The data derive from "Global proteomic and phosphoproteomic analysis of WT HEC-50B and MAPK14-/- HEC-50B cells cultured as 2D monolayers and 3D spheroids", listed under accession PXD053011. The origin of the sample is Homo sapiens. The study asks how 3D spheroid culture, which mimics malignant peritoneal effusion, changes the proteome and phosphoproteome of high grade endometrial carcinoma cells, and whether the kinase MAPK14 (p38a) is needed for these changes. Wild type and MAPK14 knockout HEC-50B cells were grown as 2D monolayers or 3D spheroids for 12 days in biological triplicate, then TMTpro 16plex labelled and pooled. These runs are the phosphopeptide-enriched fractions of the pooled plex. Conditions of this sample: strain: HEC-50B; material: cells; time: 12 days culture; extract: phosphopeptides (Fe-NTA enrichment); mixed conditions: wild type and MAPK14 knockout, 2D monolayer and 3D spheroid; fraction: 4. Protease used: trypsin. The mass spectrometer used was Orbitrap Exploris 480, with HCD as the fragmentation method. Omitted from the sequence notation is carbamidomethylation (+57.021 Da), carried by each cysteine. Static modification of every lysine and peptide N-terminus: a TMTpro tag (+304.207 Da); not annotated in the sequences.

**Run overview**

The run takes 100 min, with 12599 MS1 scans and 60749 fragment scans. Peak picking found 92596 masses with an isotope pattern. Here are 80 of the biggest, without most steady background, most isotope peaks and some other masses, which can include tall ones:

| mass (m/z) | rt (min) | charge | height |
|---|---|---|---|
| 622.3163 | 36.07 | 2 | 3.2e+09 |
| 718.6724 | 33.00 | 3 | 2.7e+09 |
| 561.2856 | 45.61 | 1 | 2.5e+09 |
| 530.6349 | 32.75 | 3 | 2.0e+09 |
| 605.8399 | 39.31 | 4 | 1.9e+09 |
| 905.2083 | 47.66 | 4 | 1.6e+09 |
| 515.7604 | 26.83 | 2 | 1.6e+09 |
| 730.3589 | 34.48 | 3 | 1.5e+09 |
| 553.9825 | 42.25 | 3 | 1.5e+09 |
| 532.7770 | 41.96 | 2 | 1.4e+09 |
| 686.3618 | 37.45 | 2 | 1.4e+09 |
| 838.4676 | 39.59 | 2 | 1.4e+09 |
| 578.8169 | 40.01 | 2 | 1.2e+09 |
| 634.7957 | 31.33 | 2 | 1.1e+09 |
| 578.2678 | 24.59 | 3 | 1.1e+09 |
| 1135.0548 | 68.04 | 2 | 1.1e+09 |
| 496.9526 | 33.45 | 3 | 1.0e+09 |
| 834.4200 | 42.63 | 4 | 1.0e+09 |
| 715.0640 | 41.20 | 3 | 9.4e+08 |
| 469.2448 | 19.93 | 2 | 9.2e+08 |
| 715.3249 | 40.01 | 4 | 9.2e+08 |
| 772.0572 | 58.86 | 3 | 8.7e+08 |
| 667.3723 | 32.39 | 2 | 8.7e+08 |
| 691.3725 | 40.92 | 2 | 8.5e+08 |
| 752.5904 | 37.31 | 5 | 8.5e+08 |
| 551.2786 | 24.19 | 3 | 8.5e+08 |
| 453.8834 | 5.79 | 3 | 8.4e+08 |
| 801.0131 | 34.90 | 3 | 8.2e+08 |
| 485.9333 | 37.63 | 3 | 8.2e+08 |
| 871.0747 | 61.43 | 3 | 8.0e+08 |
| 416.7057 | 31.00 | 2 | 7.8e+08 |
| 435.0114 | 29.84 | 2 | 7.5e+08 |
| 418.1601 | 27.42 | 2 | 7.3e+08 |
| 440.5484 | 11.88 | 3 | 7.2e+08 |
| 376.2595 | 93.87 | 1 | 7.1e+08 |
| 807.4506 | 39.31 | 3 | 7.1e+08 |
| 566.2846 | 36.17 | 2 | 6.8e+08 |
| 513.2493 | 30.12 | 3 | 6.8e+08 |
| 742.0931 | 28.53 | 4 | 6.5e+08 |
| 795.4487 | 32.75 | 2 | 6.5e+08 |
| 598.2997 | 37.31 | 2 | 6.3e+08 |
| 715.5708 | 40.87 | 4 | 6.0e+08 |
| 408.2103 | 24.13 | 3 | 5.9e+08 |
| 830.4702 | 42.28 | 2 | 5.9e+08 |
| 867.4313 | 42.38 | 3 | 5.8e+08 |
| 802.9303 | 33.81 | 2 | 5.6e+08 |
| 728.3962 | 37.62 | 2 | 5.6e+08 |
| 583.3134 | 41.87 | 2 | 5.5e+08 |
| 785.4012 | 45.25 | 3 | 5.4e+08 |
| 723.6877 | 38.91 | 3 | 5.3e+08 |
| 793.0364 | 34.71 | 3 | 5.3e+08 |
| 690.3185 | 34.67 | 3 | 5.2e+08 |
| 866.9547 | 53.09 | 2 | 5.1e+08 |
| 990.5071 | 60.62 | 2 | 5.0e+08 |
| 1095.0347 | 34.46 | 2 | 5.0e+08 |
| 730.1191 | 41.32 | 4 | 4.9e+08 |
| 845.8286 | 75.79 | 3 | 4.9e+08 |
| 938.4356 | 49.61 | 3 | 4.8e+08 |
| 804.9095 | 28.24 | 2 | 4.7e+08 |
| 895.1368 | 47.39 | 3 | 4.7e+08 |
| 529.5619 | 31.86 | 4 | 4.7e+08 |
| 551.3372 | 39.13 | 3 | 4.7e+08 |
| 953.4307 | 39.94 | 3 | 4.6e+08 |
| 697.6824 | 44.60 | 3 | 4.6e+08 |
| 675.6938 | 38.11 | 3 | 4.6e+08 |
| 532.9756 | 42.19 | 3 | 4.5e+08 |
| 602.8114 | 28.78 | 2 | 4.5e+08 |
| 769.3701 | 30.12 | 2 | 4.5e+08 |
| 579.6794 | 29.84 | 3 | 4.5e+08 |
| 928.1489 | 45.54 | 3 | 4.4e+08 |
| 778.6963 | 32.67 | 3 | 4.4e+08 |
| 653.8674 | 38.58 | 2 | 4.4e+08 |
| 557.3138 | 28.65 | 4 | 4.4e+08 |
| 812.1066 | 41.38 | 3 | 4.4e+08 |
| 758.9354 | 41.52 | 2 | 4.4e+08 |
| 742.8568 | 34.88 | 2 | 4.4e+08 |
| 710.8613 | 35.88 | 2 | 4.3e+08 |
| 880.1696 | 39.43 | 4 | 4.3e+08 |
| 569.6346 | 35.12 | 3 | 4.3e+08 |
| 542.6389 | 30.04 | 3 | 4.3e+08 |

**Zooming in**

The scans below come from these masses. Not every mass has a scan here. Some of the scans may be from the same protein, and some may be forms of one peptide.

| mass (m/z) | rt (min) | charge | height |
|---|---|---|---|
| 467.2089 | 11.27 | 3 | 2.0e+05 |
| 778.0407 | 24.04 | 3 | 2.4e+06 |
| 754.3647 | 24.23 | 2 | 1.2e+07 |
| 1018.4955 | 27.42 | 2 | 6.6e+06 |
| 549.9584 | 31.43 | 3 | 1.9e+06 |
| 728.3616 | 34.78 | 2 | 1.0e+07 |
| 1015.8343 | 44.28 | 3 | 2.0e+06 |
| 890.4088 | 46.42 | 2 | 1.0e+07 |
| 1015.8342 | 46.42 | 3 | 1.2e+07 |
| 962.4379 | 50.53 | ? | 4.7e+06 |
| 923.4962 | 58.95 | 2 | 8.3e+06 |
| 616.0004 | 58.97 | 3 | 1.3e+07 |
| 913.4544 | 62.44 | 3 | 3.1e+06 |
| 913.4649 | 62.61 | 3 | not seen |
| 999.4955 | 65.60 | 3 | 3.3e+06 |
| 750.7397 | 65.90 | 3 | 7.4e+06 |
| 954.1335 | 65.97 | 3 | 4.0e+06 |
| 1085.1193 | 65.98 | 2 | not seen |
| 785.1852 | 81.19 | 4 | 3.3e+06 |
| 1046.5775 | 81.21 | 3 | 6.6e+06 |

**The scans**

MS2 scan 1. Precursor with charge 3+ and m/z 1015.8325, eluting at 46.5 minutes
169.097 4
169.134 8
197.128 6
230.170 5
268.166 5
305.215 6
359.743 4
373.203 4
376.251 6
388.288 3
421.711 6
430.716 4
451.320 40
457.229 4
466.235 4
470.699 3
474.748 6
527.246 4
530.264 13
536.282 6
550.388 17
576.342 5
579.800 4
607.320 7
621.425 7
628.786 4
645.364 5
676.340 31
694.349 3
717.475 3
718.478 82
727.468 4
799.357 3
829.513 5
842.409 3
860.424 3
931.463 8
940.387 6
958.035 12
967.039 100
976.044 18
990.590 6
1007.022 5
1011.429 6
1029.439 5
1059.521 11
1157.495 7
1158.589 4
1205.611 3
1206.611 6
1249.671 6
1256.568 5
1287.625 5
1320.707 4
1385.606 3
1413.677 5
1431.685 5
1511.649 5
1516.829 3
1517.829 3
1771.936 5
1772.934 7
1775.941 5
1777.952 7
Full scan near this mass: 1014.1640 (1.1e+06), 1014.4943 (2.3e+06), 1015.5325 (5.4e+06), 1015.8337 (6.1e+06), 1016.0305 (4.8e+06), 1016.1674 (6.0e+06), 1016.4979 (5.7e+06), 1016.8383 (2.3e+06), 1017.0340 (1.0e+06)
Proposed peptide: ACAS(+79.97)PSAQVEGSPVAGSDGSQPAVK
Match probability: 95%
Peak labels: internal PA 169.10 | internal PV-CO 169.13 | internal PV 197.13 | internal PVA 268.17 | tag ion 305.22 | y4 2+ 359.74 | b1 376.25 | y1 451.32 | internal PVAGSD 527.25 | b2 536.28 | y2 550.39 | b3 607.32 | y3 621.43 | b4-H3PO4 676.34 | y4 718.48 | y5-NH3 829.51 | b6-H3PO4 860.42 | b7-H3PO4 931.46 | b6-H2O 940.39 | y7 990.59 | b7-H2O 1011.43 | b7 1029.44 | b8-H3PO4 1059.52 | b8 1157.50 | b9-H3PO4 1158.59 | y23-H3PO4 2+ 1206.61 | y10 1249.67 | b9 1256.57 | b10-H3PO4 1287.63 | y11 1320.71 | b10 1385.61 | b12-H3PO4 1431.69 | b12-H2O 1511.65 | y13 1516.83 | y13 M+1 1517.83

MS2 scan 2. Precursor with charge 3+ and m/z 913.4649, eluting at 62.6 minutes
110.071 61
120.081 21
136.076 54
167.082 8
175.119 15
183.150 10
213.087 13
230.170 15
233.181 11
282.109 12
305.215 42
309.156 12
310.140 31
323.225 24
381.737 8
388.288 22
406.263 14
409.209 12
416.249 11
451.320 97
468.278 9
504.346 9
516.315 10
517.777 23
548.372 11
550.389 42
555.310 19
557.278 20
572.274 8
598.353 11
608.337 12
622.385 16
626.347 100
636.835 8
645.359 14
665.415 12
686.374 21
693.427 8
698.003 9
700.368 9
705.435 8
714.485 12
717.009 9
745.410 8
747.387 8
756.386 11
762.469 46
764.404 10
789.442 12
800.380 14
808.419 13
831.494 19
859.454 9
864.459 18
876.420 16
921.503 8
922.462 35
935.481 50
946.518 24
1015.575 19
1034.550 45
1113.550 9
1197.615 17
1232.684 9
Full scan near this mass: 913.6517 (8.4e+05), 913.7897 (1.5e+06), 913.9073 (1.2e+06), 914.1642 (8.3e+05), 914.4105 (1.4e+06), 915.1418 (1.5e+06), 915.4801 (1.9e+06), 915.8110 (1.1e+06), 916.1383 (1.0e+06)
Proposed peptide: YSAPPDVYLDEAPSS(+79.97)PDVK
Match probability: 90%
Peak labels: imm Y 136.08 | internal PD 213.09 | tag ion 305.22 | internal PPD 310.14 | y4 2+ 381.74 | internal PPDV 409.21 | y5-H3PO4 2+ 416.25 | y1 451.32 | b1 468.28 | y2 550.39 | b2 555.31 | y7 2+ 557.28 | internal PPDVY 572.27 | a3 598.35 | b3-H2O 608.34 | b3 626.35 | y3 665.42 | y4 762.47 | y5-H3PO4 831.49 | b6 935.48 | y7-H3PO4 1015.58 | b7 1034.55 | y7 1113.55 | b8 1197.62

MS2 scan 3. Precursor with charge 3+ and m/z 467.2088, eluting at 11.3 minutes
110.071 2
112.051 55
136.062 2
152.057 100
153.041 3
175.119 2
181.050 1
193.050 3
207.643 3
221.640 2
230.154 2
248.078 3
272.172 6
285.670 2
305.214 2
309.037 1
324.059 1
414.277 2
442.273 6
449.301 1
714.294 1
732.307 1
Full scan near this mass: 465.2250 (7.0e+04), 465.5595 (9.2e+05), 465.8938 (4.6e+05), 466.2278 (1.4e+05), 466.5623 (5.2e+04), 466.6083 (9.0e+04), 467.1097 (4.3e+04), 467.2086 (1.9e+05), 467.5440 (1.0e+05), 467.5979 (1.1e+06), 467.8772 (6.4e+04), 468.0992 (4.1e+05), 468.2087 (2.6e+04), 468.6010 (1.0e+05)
Proposed peptide: HQSCGSS(+79.97)PR
Match probability: 40%
Alternatives: HQSCGS(+79.97)SPR (confidence 10%); HQS(+79.97)CGSSPR (confidence 10%); anything else (confidence 40%)
The doubt is over which residue is modified.
Peak labels, assuming the first: imm H 110.07 | y1 175.12 | b1 2+ 221.64 | y2 272.17 | b2 2+ 285.67 | tag ion 305.21 | a1 414.28 | b1 442.27 | y7-H3PO4 732.31

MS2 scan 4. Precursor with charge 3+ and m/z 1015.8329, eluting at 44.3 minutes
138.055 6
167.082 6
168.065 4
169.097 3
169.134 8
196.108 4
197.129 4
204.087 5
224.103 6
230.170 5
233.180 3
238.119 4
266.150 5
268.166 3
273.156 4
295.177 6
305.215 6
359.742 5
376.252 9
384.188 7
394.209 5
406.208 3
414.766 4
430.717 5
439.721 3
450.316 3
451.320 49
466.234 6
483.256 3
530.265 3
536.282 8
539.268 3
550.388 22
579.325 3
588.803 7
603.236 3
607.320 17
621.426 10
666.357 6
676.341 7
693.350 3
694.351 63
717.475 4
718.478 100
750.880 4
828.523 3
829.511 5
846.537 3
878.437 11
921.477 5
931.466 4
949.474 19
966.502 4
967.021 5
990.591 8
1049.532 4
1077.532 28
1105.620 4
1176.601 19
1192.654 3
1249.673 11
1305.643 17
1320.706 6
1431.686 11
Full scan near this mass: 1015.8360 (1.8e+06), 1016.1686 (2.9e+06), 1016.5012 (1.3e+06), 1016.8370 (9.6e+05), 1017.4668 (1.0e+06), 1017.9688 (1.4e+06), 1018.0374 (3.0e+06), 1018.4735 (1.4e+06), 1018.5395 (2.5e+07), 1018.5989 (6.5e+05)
Same precursor as scan 1, but 2 min earlier. A modification may sit on another residue here, which would move the fragments between the two sites. Shared peaks include scan 1's y1, y2, y3, y4, y4 2+, y7, y10 and y11.
Proposed peptide: ACASPSAQVEGS(+79.97)PVAGSDGSQPAVK
Match probability: 99%
Peak labels: internal PA 169.10 | internal PV-CO 169.13 | internal PV 197.13 | internal PVA 268.17 | tag ion 305.22 | y4 2+ 359.74 | b1 376.25 | internal PSAQ 384.19 | y1 451.32 | internal PSAQV 483.26 | b2 536.28 | y2 550.39 | a3 579.33 | b3 607.32 | y3 621.43 | a4 666.36 | b4-H2O 676.34 | b4 694.35 | y4 718.48 | y5-NH3 829.51 | y5 846.54 | b6 878.44 | a7 921.48 | b7-H2O 931.47 | b7 949.47 | y7 990.59 | a8 1049.53 | b8 1077.53 | y8 1105.62 | b9 1176.60 | y9 1192.65 | y10 1249.67 | b10 1305.64 | y11 1320.71 | b12-H3PO4 1431.69

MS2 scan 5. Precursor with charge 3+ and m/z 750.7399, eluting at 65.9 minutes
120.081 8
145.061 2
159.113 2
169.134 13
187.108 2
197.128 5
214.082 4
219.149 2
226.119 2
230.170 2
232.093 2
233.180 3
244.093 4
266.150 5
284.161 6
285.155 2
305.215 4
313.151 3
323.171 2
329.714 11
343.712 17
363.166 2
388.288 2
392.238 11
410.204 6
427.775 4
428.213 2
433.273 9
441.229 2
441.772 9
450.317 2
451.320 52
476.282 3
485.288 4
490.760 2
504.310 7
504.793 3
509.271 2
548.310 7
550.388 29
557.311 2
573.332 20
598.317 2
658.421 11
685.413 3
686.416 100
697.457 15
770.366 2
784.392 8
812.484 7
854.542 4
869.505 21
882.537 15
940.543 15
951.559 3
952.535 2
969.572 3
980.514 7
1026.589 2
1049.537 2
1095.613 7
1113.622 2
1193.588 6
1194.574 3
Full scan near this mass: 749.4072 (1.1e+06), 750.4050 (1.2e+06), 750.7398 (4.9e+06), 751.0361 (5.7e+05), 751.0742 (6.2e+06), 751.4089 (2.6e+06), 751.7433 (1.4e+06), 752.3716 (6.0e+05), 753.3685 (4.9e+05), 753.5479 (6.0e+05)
Proposed peptide: QAS(+79.97)LPVSGSVAGDFVK
Match probability: 99%
Peak labels: imm F 120.08 | internal SG 145.06 | internal VS-CO 159.11 | internal PV-CO 169.13 | internal VS 187.11 | internal PV 197.13 | internal SGS-H2O 214.08 | internal SGS 232.09 | internal AGD 244.09 | internal PVS-H2O 266.15 | internal PVS 284.16 | tag ion 305.22 | internal PVSGS 428.21 | b1 433.27 | y1 451.32 | b2 504.31 | y2 550.39 | b3-H3PO4 573.33 | b4-H3PO4 686.42 | y3 697.46 | b4 784.39 | y4 812.48 | y5 869.51 | b6-H3PO4 882.54 | y6 940.54 | b7-H3PO4 969.57 | b6 980.51 | b8-H3PO4 1026.59 | b7-H2O 1049.54 | b9-H3PO4 1113.62 | b9-H2O 1193.59 | b9-NH3 1194.57

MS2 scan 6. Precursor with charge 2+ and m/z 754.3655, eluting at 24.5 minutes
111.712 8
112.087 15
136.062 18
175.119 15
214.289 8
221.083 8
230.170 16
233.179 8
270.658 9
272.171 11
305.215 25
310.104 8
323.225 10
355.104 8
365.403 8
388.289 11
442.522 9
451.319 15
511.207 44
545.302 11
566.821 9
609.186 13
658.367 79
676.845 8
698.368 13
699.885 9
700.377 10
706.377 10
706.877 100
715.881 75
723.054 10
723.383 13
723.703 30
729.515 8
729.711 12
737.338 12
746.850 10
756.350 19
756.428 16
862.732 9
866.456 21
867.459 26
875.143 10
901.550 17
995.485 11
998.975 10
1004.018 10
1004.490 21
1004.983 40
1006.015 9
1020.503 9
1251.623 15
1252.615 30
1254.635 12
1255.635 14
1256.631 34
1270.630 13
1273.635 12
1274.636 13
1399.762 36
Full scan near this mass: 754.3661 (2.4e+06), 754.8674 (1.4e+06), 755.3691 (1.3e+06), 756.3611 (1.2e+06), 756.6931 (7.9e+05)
Proposed peptide: unassigned

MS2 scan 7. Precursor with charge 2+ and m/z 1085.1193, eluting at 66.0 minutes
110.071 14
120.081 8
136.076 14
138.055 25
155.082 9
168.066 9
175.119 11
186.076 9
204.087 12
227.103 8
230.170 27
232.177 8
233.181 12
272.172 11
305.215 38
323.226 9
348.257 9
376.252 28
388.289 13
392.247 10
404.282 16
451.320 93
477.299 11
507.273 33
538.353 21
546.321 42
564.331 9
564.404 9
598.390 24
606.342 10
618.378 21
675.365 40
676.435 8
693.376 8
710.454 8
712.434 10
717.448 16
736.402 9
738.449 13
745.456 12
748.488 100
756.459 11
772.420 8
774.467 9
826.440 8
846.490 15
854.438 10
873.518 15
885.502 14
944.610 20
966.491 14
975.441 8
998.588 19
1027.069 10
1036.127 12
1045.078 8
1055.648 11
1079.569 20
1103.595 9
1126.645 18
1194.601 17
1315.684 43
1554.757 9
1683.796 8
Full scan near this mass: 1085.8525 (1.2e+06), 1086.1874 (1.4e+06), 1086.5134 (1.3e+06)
Proposed peptide: SDVS(+79.97)PIIQPVPSIK via the M+1 peak
Match probability: 99%
Peak labels: tag ion 305.22 | b1 392.25 | y1 451.32 | b2 507.27 | y2 564.40 | b3 606.34 | b4-H3PO4 675.37 | y4 748.49 | b5-H3PO4 772.42 | b6-H3PO4 885.50 | y6 944.61 | b7-H3PO4 998.59 | y7-NH3 1055.65 | b8-H3PO4 1126.65

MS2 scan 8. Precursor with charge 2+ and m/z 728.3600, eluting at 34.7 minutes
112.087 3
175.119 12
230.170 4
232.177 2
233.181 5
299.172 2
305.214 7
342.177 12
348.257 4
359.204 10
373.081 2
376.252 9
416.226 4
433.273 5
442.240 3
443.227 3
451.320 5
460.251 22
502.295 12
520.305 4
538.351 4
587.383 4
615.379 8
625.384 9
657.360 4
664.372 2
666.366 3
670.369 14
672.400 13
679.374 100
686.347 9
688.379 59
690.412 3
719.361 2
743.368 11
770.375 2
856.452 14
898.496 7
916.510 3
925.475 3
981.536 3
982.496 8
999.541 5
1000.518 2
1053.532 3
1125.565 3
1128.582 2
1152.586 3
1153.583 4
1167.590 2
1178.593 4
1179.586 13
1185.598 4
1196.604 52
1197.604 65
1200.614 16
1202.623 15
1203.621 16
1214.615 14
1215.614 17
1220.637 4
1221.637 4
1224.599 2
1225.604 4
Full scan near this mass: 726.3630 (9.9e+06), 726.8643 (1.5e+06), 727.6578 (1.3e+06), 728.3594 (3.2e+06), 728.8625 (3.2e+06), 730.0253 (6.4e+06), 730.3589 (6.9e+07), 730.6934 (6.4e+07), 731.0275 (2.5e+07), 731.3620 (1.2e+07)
Proposed peptide: AGS(+79.97)LGPETPSR
Match probability: 99%
Peak labels: imm R-NH3 112.09 | y1 175.12 | tag ion 305.21 | y3-NH3 342.18 | a1 348.26 | y3 359.20 | b1 376.25 | b2 433.27 | y4-H2O 442.24 | y4-NH3 443.23 | y4 460.25 | b3-H3PO4 502.30 | b4-H3PO4 615.38 | b5-H3PO4 672.40 | precursor-H3PO4 2+ 679.37 | y6 686.35 | precursor-H2O 2+ 719.36 | y7 743.37 | b5 770.38 | y8 856.45 | b7-H3PO4 898.50 | y9-H3PO4 925.48 | y10-H3PO4 982.50 | b8-H3PO4 999.54

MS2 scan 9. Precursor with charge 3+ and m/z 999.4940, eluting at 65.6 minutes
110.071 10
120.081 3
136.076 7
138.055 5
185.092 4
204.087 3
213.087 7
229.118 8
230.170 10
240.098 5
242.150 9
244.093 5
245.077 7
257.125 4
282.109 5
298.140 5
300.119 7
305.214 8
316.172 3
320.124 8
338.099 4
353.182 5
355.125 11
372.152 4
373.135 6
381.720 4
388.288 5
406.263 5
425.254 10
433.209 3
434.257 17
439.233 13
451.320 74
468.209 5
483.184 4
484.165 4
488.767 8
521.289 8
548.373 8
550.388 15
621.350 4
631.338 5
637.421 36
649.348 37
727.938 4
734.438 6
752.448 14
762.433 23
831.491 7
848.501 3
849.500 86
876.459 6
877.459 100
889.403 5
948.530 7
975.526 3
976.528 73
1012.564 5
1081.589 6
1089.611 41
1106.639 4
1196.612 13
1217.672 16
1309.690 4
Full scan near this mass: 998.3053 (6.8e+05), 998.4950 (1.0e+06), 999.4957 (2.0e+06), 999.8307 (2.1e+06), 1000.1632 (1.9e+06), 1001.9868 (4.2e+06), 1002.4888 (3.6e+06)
Proposed peptide: ESQIDVLQQDELDS(+79.97)YPDSVK
Match probability: 99%
Peak labels: imm Y 136.08 | internal PD-CO 185.09 | internal PD 213.09 | internal ID 229.12 | internal QI 242.15 | internal QD 244.09 | internal DE 245.08 | internal QQ 257.13 | internal PDS-H2O 282.11 | internal PDS 300.12 | tag ion 305.21 | internal QDE-H2O 355.13 | internal QQD 372.15 | internal QDE 373.14 | a1 406.26 | y5 2+ 425.25 | b1 434.26 | y1 451.32 | b2 521.29 | y2 550.39 | a3 621.35 | b3-H2O 631.34 | y3 637.42 | b3 649.35 | y4-H2O 734.44 | y4 752.45 | b4 762.43 | y5-H2O 831.49 | y5 849.50 | b5 877.46 | a6 948.53 | b6 976.53 | y6 1012.56 | y7-H3PO4 1081.59 | b7 1089.61 | y8-H3PO4 1196.61 | b8 1217.67 | y9-H3PO4 1309.69

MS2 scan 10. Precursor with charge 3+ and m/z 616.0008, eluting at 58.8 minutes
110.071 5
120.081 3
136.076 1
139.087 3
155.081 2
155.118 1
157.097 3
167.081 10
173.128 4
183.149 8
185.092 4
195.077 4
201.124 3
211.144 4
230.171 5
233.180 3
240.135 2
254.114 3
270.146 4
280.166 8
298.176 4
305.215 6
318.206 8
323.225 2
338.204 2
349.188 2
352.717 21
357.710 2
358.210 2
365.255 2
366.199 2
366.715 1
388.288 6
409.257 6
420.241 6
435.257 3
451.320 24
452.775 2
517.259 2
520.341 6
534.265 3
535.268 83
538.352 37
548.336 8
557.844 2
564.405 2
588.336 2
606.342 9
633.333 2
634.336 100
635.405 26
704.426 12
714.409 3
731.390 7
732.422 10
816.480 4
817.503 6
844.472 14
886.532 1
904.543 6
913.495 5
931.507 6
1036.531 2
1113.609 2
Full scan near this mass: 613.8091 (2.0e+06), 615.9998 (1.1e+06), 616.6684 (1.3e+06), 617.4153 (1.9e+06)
Proposed peptide: DDVPLSLS(+79.97)PSK
Match probability: 99%
Peak labels: internal PS-CO 157.10 | internal PS-H2O 167.08 | internal LS-CO 173.13 | internal PL-CO 183.15 | internal PS 185.09 | internal LS 201.12 | internal PL 211.14 | internal PLS-H2O 280.17 | internal PLS 298.18 | tag ion 305.22 | y3 2+ 318.21 | y4-H3PO4 2+ 352.72 | y5-H3PO4 2+ 409.26 | b1 420.24 | y1 451.32 | y6-H3PO4 2+ 452.78 | b2-H2O 517.26 | y2-H2O 520.34 | b2 535.27 | y2 538.35 | y8-H3PO4 2+ 557.84 | a3 606.34 | b3 634.34 | y3 635.41 | y4-H3PO4 704.43 | b4 731.39 | a5 816.48 | y5-H3PO4 817.50 | b5 844.47 | y6-H3PO4 904.54 | b6-H2O 913.50 | b6 931.51 | b8-H3PO4 1113.61

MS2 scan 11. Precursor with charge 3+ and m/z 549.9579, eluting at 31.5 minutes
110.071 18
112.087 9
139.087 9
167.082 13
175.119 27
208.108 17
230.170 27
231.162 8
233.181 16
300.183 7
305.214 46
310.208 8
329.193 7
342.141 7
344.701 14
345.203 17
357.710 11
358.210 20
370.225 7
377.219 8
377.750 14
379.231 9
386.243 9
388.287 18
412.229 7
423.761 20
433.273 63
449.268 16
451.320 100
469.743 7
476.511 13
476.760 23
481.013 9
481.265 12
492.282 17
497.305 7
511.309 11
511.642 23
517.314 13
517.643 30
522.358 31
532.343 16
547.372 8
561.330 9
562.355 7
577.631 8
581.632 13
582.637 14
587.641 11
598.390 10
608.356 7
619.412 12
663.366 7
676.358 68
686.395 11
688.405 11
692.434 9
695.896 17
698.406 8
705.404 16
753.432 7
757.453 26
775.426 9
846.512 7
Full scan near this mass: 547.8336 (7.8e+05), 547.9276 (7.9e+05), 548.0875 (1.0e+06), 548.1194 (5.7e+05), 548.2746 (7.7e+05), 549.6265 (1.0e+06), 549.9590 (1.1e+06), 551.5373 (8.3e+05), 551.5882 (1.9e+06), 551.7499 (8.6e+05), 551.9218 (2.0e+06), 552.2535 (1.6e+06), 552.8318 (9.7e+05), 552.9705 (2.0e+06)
Proposed peptide: QQDVSS(+79.97)PAK
Match probability: 80%
Alternatives: QQDVS(+79.97)SPAK (confidence 20%)
The doubt is over which residue is modified.
Peak labels, assuming the first: tag ion 305.21 | y3 2+ 310.21 | b1 433.27 | y1 451.32 | y2 522.36 | b2 561.33 | y3 619.41 | b3 676.36 | b4 775.43

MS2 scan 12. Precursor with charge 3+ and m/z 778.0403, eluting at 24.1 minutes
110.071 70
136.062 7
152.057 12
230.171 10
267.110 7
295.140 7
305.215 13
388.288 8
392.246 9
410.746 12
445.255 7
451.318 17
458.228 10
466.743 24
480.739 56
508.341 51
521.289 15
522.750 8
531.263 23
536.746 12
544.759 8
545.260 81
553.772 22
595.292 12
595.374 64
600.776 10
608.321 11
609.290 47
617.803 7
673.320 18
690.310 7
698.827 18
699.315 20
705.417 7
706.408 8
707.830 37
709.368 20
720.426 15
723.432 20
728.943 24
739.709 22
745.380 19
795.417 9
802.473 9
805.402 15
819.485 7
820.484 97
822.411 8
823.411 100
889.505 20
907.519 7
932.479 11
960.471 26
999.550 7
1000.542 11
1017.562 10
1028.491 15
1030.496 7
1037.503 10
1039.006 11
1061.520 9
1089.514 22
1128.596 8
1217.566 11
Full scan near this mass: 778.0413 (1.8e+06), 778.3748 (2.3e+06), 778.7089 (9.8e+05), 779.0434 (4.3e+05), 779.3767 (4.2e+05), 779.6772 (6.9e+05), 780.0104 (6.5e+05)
Proposed peptide: SESTNHEQQS(+79.97)PQSGK
Match probability: 99%
Peak labels: imm H 110.07 | internal HE 267.11 | tag ion 305.22 | b1 392.25 | y5 2+ 410.75 | y6-H3PO4 2+ 445.26 | y1 451.32 | b6 2+ 480.74 | y2 508.34 | b2 521.29 | b7-NH3 2+ 536.75 | b7 2+ 545.26 | y3 595.37 | b8-NH3 2+ 600.78 | b3 608.32 | b8 2+ 609.29 | b9 2+ 673.32 | y4-H2O 705.42 | y4-NH3 706.41 | b10-H3PO4 2+ 707.83 | b4 709.37 | y4 723.43 | precursor-H3PO4 3+ 745.38 | a5 795.42 | y5-H2O 802.47 | b5-H2O 805.40 | y5 820.48 | b5 823.41 | y6-H3PO4 889.51 | a6 932.48 | b6 960.47 | y7-H3PO4 1017.56 | a7 1061.52 | b7 1089.51 | b8 1217.57

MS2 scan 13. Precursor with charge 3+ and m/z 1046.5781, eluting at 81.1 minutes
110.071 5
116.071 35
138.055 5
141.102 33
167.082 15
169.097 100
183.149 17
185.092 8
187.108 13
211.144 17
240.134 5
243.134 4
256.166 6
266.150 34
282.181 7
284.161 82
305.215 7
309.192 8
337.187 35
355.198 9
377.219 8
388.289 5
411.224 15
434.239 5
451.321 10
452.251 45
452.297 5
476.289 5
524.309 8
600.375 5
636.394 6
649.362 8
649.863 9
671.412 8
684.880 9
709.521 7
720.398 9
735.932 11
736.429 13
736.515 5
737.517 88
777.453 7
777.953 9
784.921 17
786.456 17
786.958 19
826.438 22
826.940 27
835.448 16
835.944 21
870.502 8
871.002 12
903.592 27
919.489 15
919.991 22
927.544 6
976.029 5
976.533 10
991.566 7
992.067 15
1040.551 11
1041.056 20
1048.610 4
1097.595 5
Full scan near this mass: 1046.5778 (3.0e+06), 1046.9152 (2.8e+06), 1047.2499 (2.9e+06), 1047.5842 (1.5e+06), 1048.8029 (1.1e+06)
Proposed peptide: KPS(+79.97)PAQAAETPALELPLPSVPAPAP
Match probability: 99%
Peak labels: y1 116.07 | internal PS-H2O 167.08 | y2-H2O 169.10 | internal LP-CO 183.15 | internal PS 185.09 | y2 187.11 | internal LP 211.14 | internal APA 240.13 | internal LE 243.13 | y3-H2O 266.15 | internal PAL 282.18 | y3 284.16 | tag ion 305.22 | y4-H2O 337.19 | y4 355.20 | internal PALE 411.22 | y5 452.25 | b3-H3PO4 2+ 452.30 | internal PALEL 524.31 | b6-H3PO4 2+ 600.38 | b6 2+ 649.36 | b6 2+ M+1 649.86 | b8-H3PO4 2+ 671.41 | b7 2+ 684.88 | a1 709.52 | b8 2+ 720.40 | b9-H3PO4 2+ 735.93 | b9-H3PO4 2+ M+1 736.43 | b1 737.52 | b9 2+ 784.92 | b10-H3PO4 2+ 786.46 | b10-H3PO4 2+ M+1 786.96 | b10-H2O 2+ 826.44 | b10-H2O 2+ M+1 826.94 | b10 2+ 835.45 | b10 2+ M+1 835.94 | b12-H3PO4 2+ 870.50 | b12-H3PO4 2+ M+1 871.00 | b3-H3PO4 903.59 | b12 2+ 919.49 | b12 2+ M+1 919.99 | b13 2+ 976.03 | b13 2+ M+1 976.53 | b14-H3PO4 2+ 991.57 | b14-H3PO4 2+ M+1 992.07 | b14 2+ 1040.55 | b14 2+ M+1 1041.06

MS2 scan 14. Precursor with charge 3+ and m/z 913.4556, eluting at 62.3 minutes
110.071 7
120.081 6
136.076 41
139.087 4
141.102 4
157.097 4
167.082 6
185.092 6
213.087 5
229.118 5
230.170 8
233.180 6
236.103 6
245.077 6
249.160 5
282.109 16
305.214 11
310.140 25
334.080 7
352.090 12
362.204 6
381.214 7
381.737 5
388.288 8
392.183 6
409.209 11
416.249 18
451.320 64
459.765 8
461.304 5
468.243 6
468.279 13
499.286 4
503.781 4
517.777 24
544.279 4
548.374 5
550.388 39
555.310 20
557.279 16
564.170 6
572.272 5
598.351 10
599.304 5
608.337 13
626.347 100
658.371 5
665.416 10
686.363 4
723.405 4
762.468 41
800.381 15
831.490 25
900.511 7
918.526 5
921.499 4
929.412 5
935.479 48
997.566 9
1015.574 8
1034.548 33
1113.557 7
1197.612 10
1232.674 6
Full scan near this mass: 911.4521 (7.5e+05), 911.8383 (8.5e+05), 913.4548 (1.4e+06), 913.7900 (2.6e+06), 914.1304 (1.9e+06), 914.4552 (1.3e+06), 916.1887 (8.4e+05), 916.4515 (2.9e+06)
Same precursor as scan 2 and at about the same time. The peaks in common include that scan's b8, y1, y2, y3, y4, y4 2+, y7 and y7 2+.
Proposed peptide: YSAPPDVYLDEAPSS(+79.97)PDVK
Match probability: 98%
Peak labels: imm Y 136.08 | internal PS-CO 157.10 | internal PS-H2O 167.08 | internal PS 185.09 | internal PD 213.09 | internal LD 229.12 | internal DE 245.08 | tag ion 305.21 | internal PPD 310.14 | internal PSS(+79.97)-H2O 334.08 | internal PSS(+79.97) 352.09 | y4 2+ 381.74 | internal YLD 392.18 | internal PPDV 409.21 | y5-H3PO4 2+ 416.25 | y1 451.32 | y6-H3PO4 2+ 459.77 | b1 468.28 | y2 550.39 | b2 555.31 | y7 2+ 557.28 | internal PSS(+79.97)PD 564.17 | internal PPDVY 572.27 | a3 598.35 | b3-H2O 608.34 | b3 626.35 | y3 665.42 | b4 723.41 | y4 762.47 | y5-H3PO4 831.49 | y6-H3PO4 918.53 | b6 935.48 | y7-H3PO4 1015.57 | b7 1034.55 | y7 1113.56 | b8 1197.61

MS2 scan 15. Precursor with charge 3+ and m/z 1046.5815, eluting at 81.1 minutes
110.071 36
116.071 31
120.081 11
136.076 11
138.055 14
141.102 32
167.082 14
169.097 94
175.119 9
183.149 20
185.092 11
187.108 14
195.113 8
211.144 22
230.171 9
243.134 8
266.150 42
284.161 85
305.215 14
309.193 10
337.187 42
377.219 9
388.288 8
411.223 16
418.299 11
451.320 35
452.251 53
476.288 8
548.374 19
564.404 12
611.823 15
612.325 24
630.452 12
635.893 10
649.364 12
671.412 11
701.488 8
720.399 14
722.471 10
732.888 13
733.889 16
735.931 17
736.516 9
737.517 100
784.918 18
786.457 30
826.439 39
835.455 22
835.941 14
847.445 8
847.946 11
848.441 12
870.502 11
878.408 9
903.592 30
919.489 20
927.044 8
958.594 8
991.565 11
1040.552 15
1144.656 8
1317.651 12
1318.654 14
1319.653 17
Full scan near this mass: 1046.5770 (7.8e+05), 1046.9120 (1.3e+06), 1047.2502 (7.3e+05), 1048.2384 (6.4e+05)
Same precursor as scan 13 and at about the same time. Recurring here: that scan's b8 2+, b9 2+, b12 2+, b14 2+, y1, y2, y3 and y5.
Proposed peptide: KPS(+79.97)PAQAAETPALELPLPSVPAPAP
Match probability: 99%
Peak labels: y1 116.07 | internal PS-H2O 167.08 | y2-H2O 169.10 | internal LP-CO 183.15 | internal PS 185.09 | y2 187.11 | internal LP 211.14 | internal LE 243.13 | y3-H2O 266.15 | y3 284.16 | tag ion 305.22 | y4-H2O 337.19 | internal PALE 411.22 | y5 452.25 | b7-H3PO4 2+ 635.89 | b6 2+ 649.36 | b8-H3PO4 2+ 671.41 | b8 2+ 720.40 | b9-H3PO4 2+ 735.93 | b1 737.52 | b9 2+ 784.92 | b10-H3PO4 2+ 786.46 | b10-H2O 2+ 826.44 | b12-H3PO4 2+ 870.50 | b3-H3PO4 903.59 | b12 2+ 919.49 | b13-H3PO4 2+ 927.04 | b14-H3PO4 2+ 991.57 | b14 2+ 1040.55

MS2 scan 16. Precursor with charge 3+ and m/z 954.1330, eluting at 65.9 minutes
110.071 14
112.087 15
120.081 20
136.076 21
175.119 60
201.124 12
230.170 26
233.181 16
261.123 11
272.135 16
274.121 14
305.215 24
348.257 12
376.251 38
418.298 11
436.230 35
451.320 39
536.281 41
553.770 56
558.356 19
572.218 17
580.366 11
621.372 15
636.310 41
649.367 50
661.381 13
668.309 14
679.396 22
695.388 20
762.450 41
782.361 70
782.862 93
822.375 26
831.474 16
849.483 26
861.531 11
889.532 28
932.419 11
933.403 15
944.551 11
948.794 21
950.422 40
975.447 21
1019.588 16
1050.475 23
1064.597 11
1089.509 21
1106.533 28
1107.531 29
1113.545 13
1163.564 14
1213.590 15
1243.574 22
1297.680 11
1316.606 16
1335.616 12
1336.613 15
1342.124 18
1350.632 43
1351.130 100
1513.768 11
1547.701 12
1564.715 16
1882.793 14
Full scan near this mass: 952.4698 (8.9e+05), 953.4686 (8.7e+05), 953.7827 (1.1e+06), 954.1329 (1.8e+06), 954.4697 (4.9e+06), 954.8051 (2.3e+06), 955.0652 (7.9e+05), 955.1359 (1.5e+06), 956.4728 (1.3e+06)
Proposed peptide: ACLISLGYDVENDRQGEAEFNR
Match probability: 99%
Peak labels: imm R-NH3 112.09 | imm F 120.08 | imm Y 136.08 | y1 175.12 | internal IS 201.12 | y2-NH3 272.14 | internal CL 274.12 | tag ion 305.22 | a1 348.26 | b1 376.25 | y3 436.23 | b2 536.28 | y9 2+ 553.77 | a3 621.37 | y5 636.31 | b3 649.37 | y11 2+ 668.31 | b4 762.45 | y13 2+ 782.36 | y13 2+ M+1 782.86 | y7 822.38 | b5-H2O 831.47 | b5 849.48 | y8-H2O 932.42 | y8-NH3 933.40 | b6-H2O 944.55 | b7 1019.59 | y9-NH3 1089.51 | y9 1106.53 | y9 M+1 1107.53 | b9 1297.68

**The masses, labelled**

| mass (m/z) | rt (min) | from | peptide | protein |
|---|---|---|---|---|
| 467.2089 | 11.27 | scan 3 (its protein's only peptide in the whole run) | HQSCGSS(+79.97)PR (only a guess) | NLRC5, if the peptide is right (rests on one peptide) |
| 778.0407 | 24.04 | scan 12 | SESTNHEQQS(+79.97)PQSGK | USP8 |
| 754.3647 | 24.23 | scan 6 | unknown | - |
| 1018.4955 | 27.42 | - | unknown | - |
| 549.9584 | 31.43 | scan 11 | QQDVSS(+79.97)PAK (site uncertain) | WNK2 |
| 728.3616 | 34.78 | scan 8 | AGS(+79.97)LGPETPSR | WNK2 |
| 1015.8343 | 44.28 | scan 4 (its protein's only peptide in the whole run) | ACASPSAQVEGS(+79.97)PVAGSDGSQPAVK | LRWD1 (rests on one peptide) |
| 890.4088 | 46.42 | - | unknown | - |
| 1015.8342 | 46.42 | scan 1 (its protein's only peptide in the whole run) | ACAS(+79.97)PSAQVEGSPVAGSDGSQPAVK | LRWD1 (rests on one peptide) |
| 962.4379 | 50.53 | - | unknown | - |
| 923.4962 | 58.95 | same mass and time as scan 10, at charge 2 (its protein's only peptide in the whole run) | DDVPLSLS(+79.97)PSK | LRWD1 (rests on one peptide) |
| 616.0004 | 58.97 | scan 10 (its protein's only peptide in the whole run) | DDVPLSLS(+79.97)PSK | LRWD1 (rests on one peptide) |
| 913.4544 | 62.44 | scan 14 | YSAPPDVYLDEAPSS(+79.97)PDVK | WNK2 |
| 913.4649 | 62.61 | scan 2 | YSAPPDVYLDEAPSS(+79.97)PDVK | WNK2 |
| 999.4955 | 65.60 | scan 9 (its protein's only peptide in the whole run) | ESQIDVLQQDELDS(+79.97)YPDSVK | NECTIN3 (rests on one peptide) |
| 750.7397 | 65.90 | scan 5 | QAS(+79.97)LPVSGSVAGDFVK | WNK2 |
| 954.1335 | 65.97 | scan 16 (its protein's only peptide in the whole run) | ACLISLGYDVENDRQGEAEFNR | ACTN4 (rests on one peptide) |
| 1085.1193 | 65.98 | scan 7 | SDVS(+79.97)PIIQPVPSIK via the M+1 peak | USP8 |
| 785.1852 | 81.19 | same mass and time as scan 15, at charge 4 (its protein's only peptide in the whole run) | KPS(+79.97)PAQAAETPALELPLPSVPAPAP | NELFB (rests on one peptide) |
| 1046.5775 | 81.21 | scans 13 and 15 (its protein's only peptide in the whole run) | KPS(+79.97)PAQAAETPALELPLPSVPAPAP | NELFB (rests on one peptide) |

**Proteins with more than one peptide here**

- Scans 1, 4 and 10: 2 peptides of Leucine-rich repeat and WD repeat-containing protein 1 (LRWD1, Q9UFC0). These scans cover residues 236-246 and 248-272 of its 647 residues.
- Scans 2, 5, 8, 11 and 14: 4 peptides of Serine/threonine-protein kinase WNK2 (WNK2, Q9Y3S1). These scans cover residues 1772-1780, 1804-1822, 1860-1875 and 1887-1897 of its 2297 residues.
- Scans 7 and 12: 2 peptides of Ubiquitin carboxyl-terminal hydrolase 8 (USP8, P40818). These scans cover residues 389-402 and 425-439 of its 1118 residues.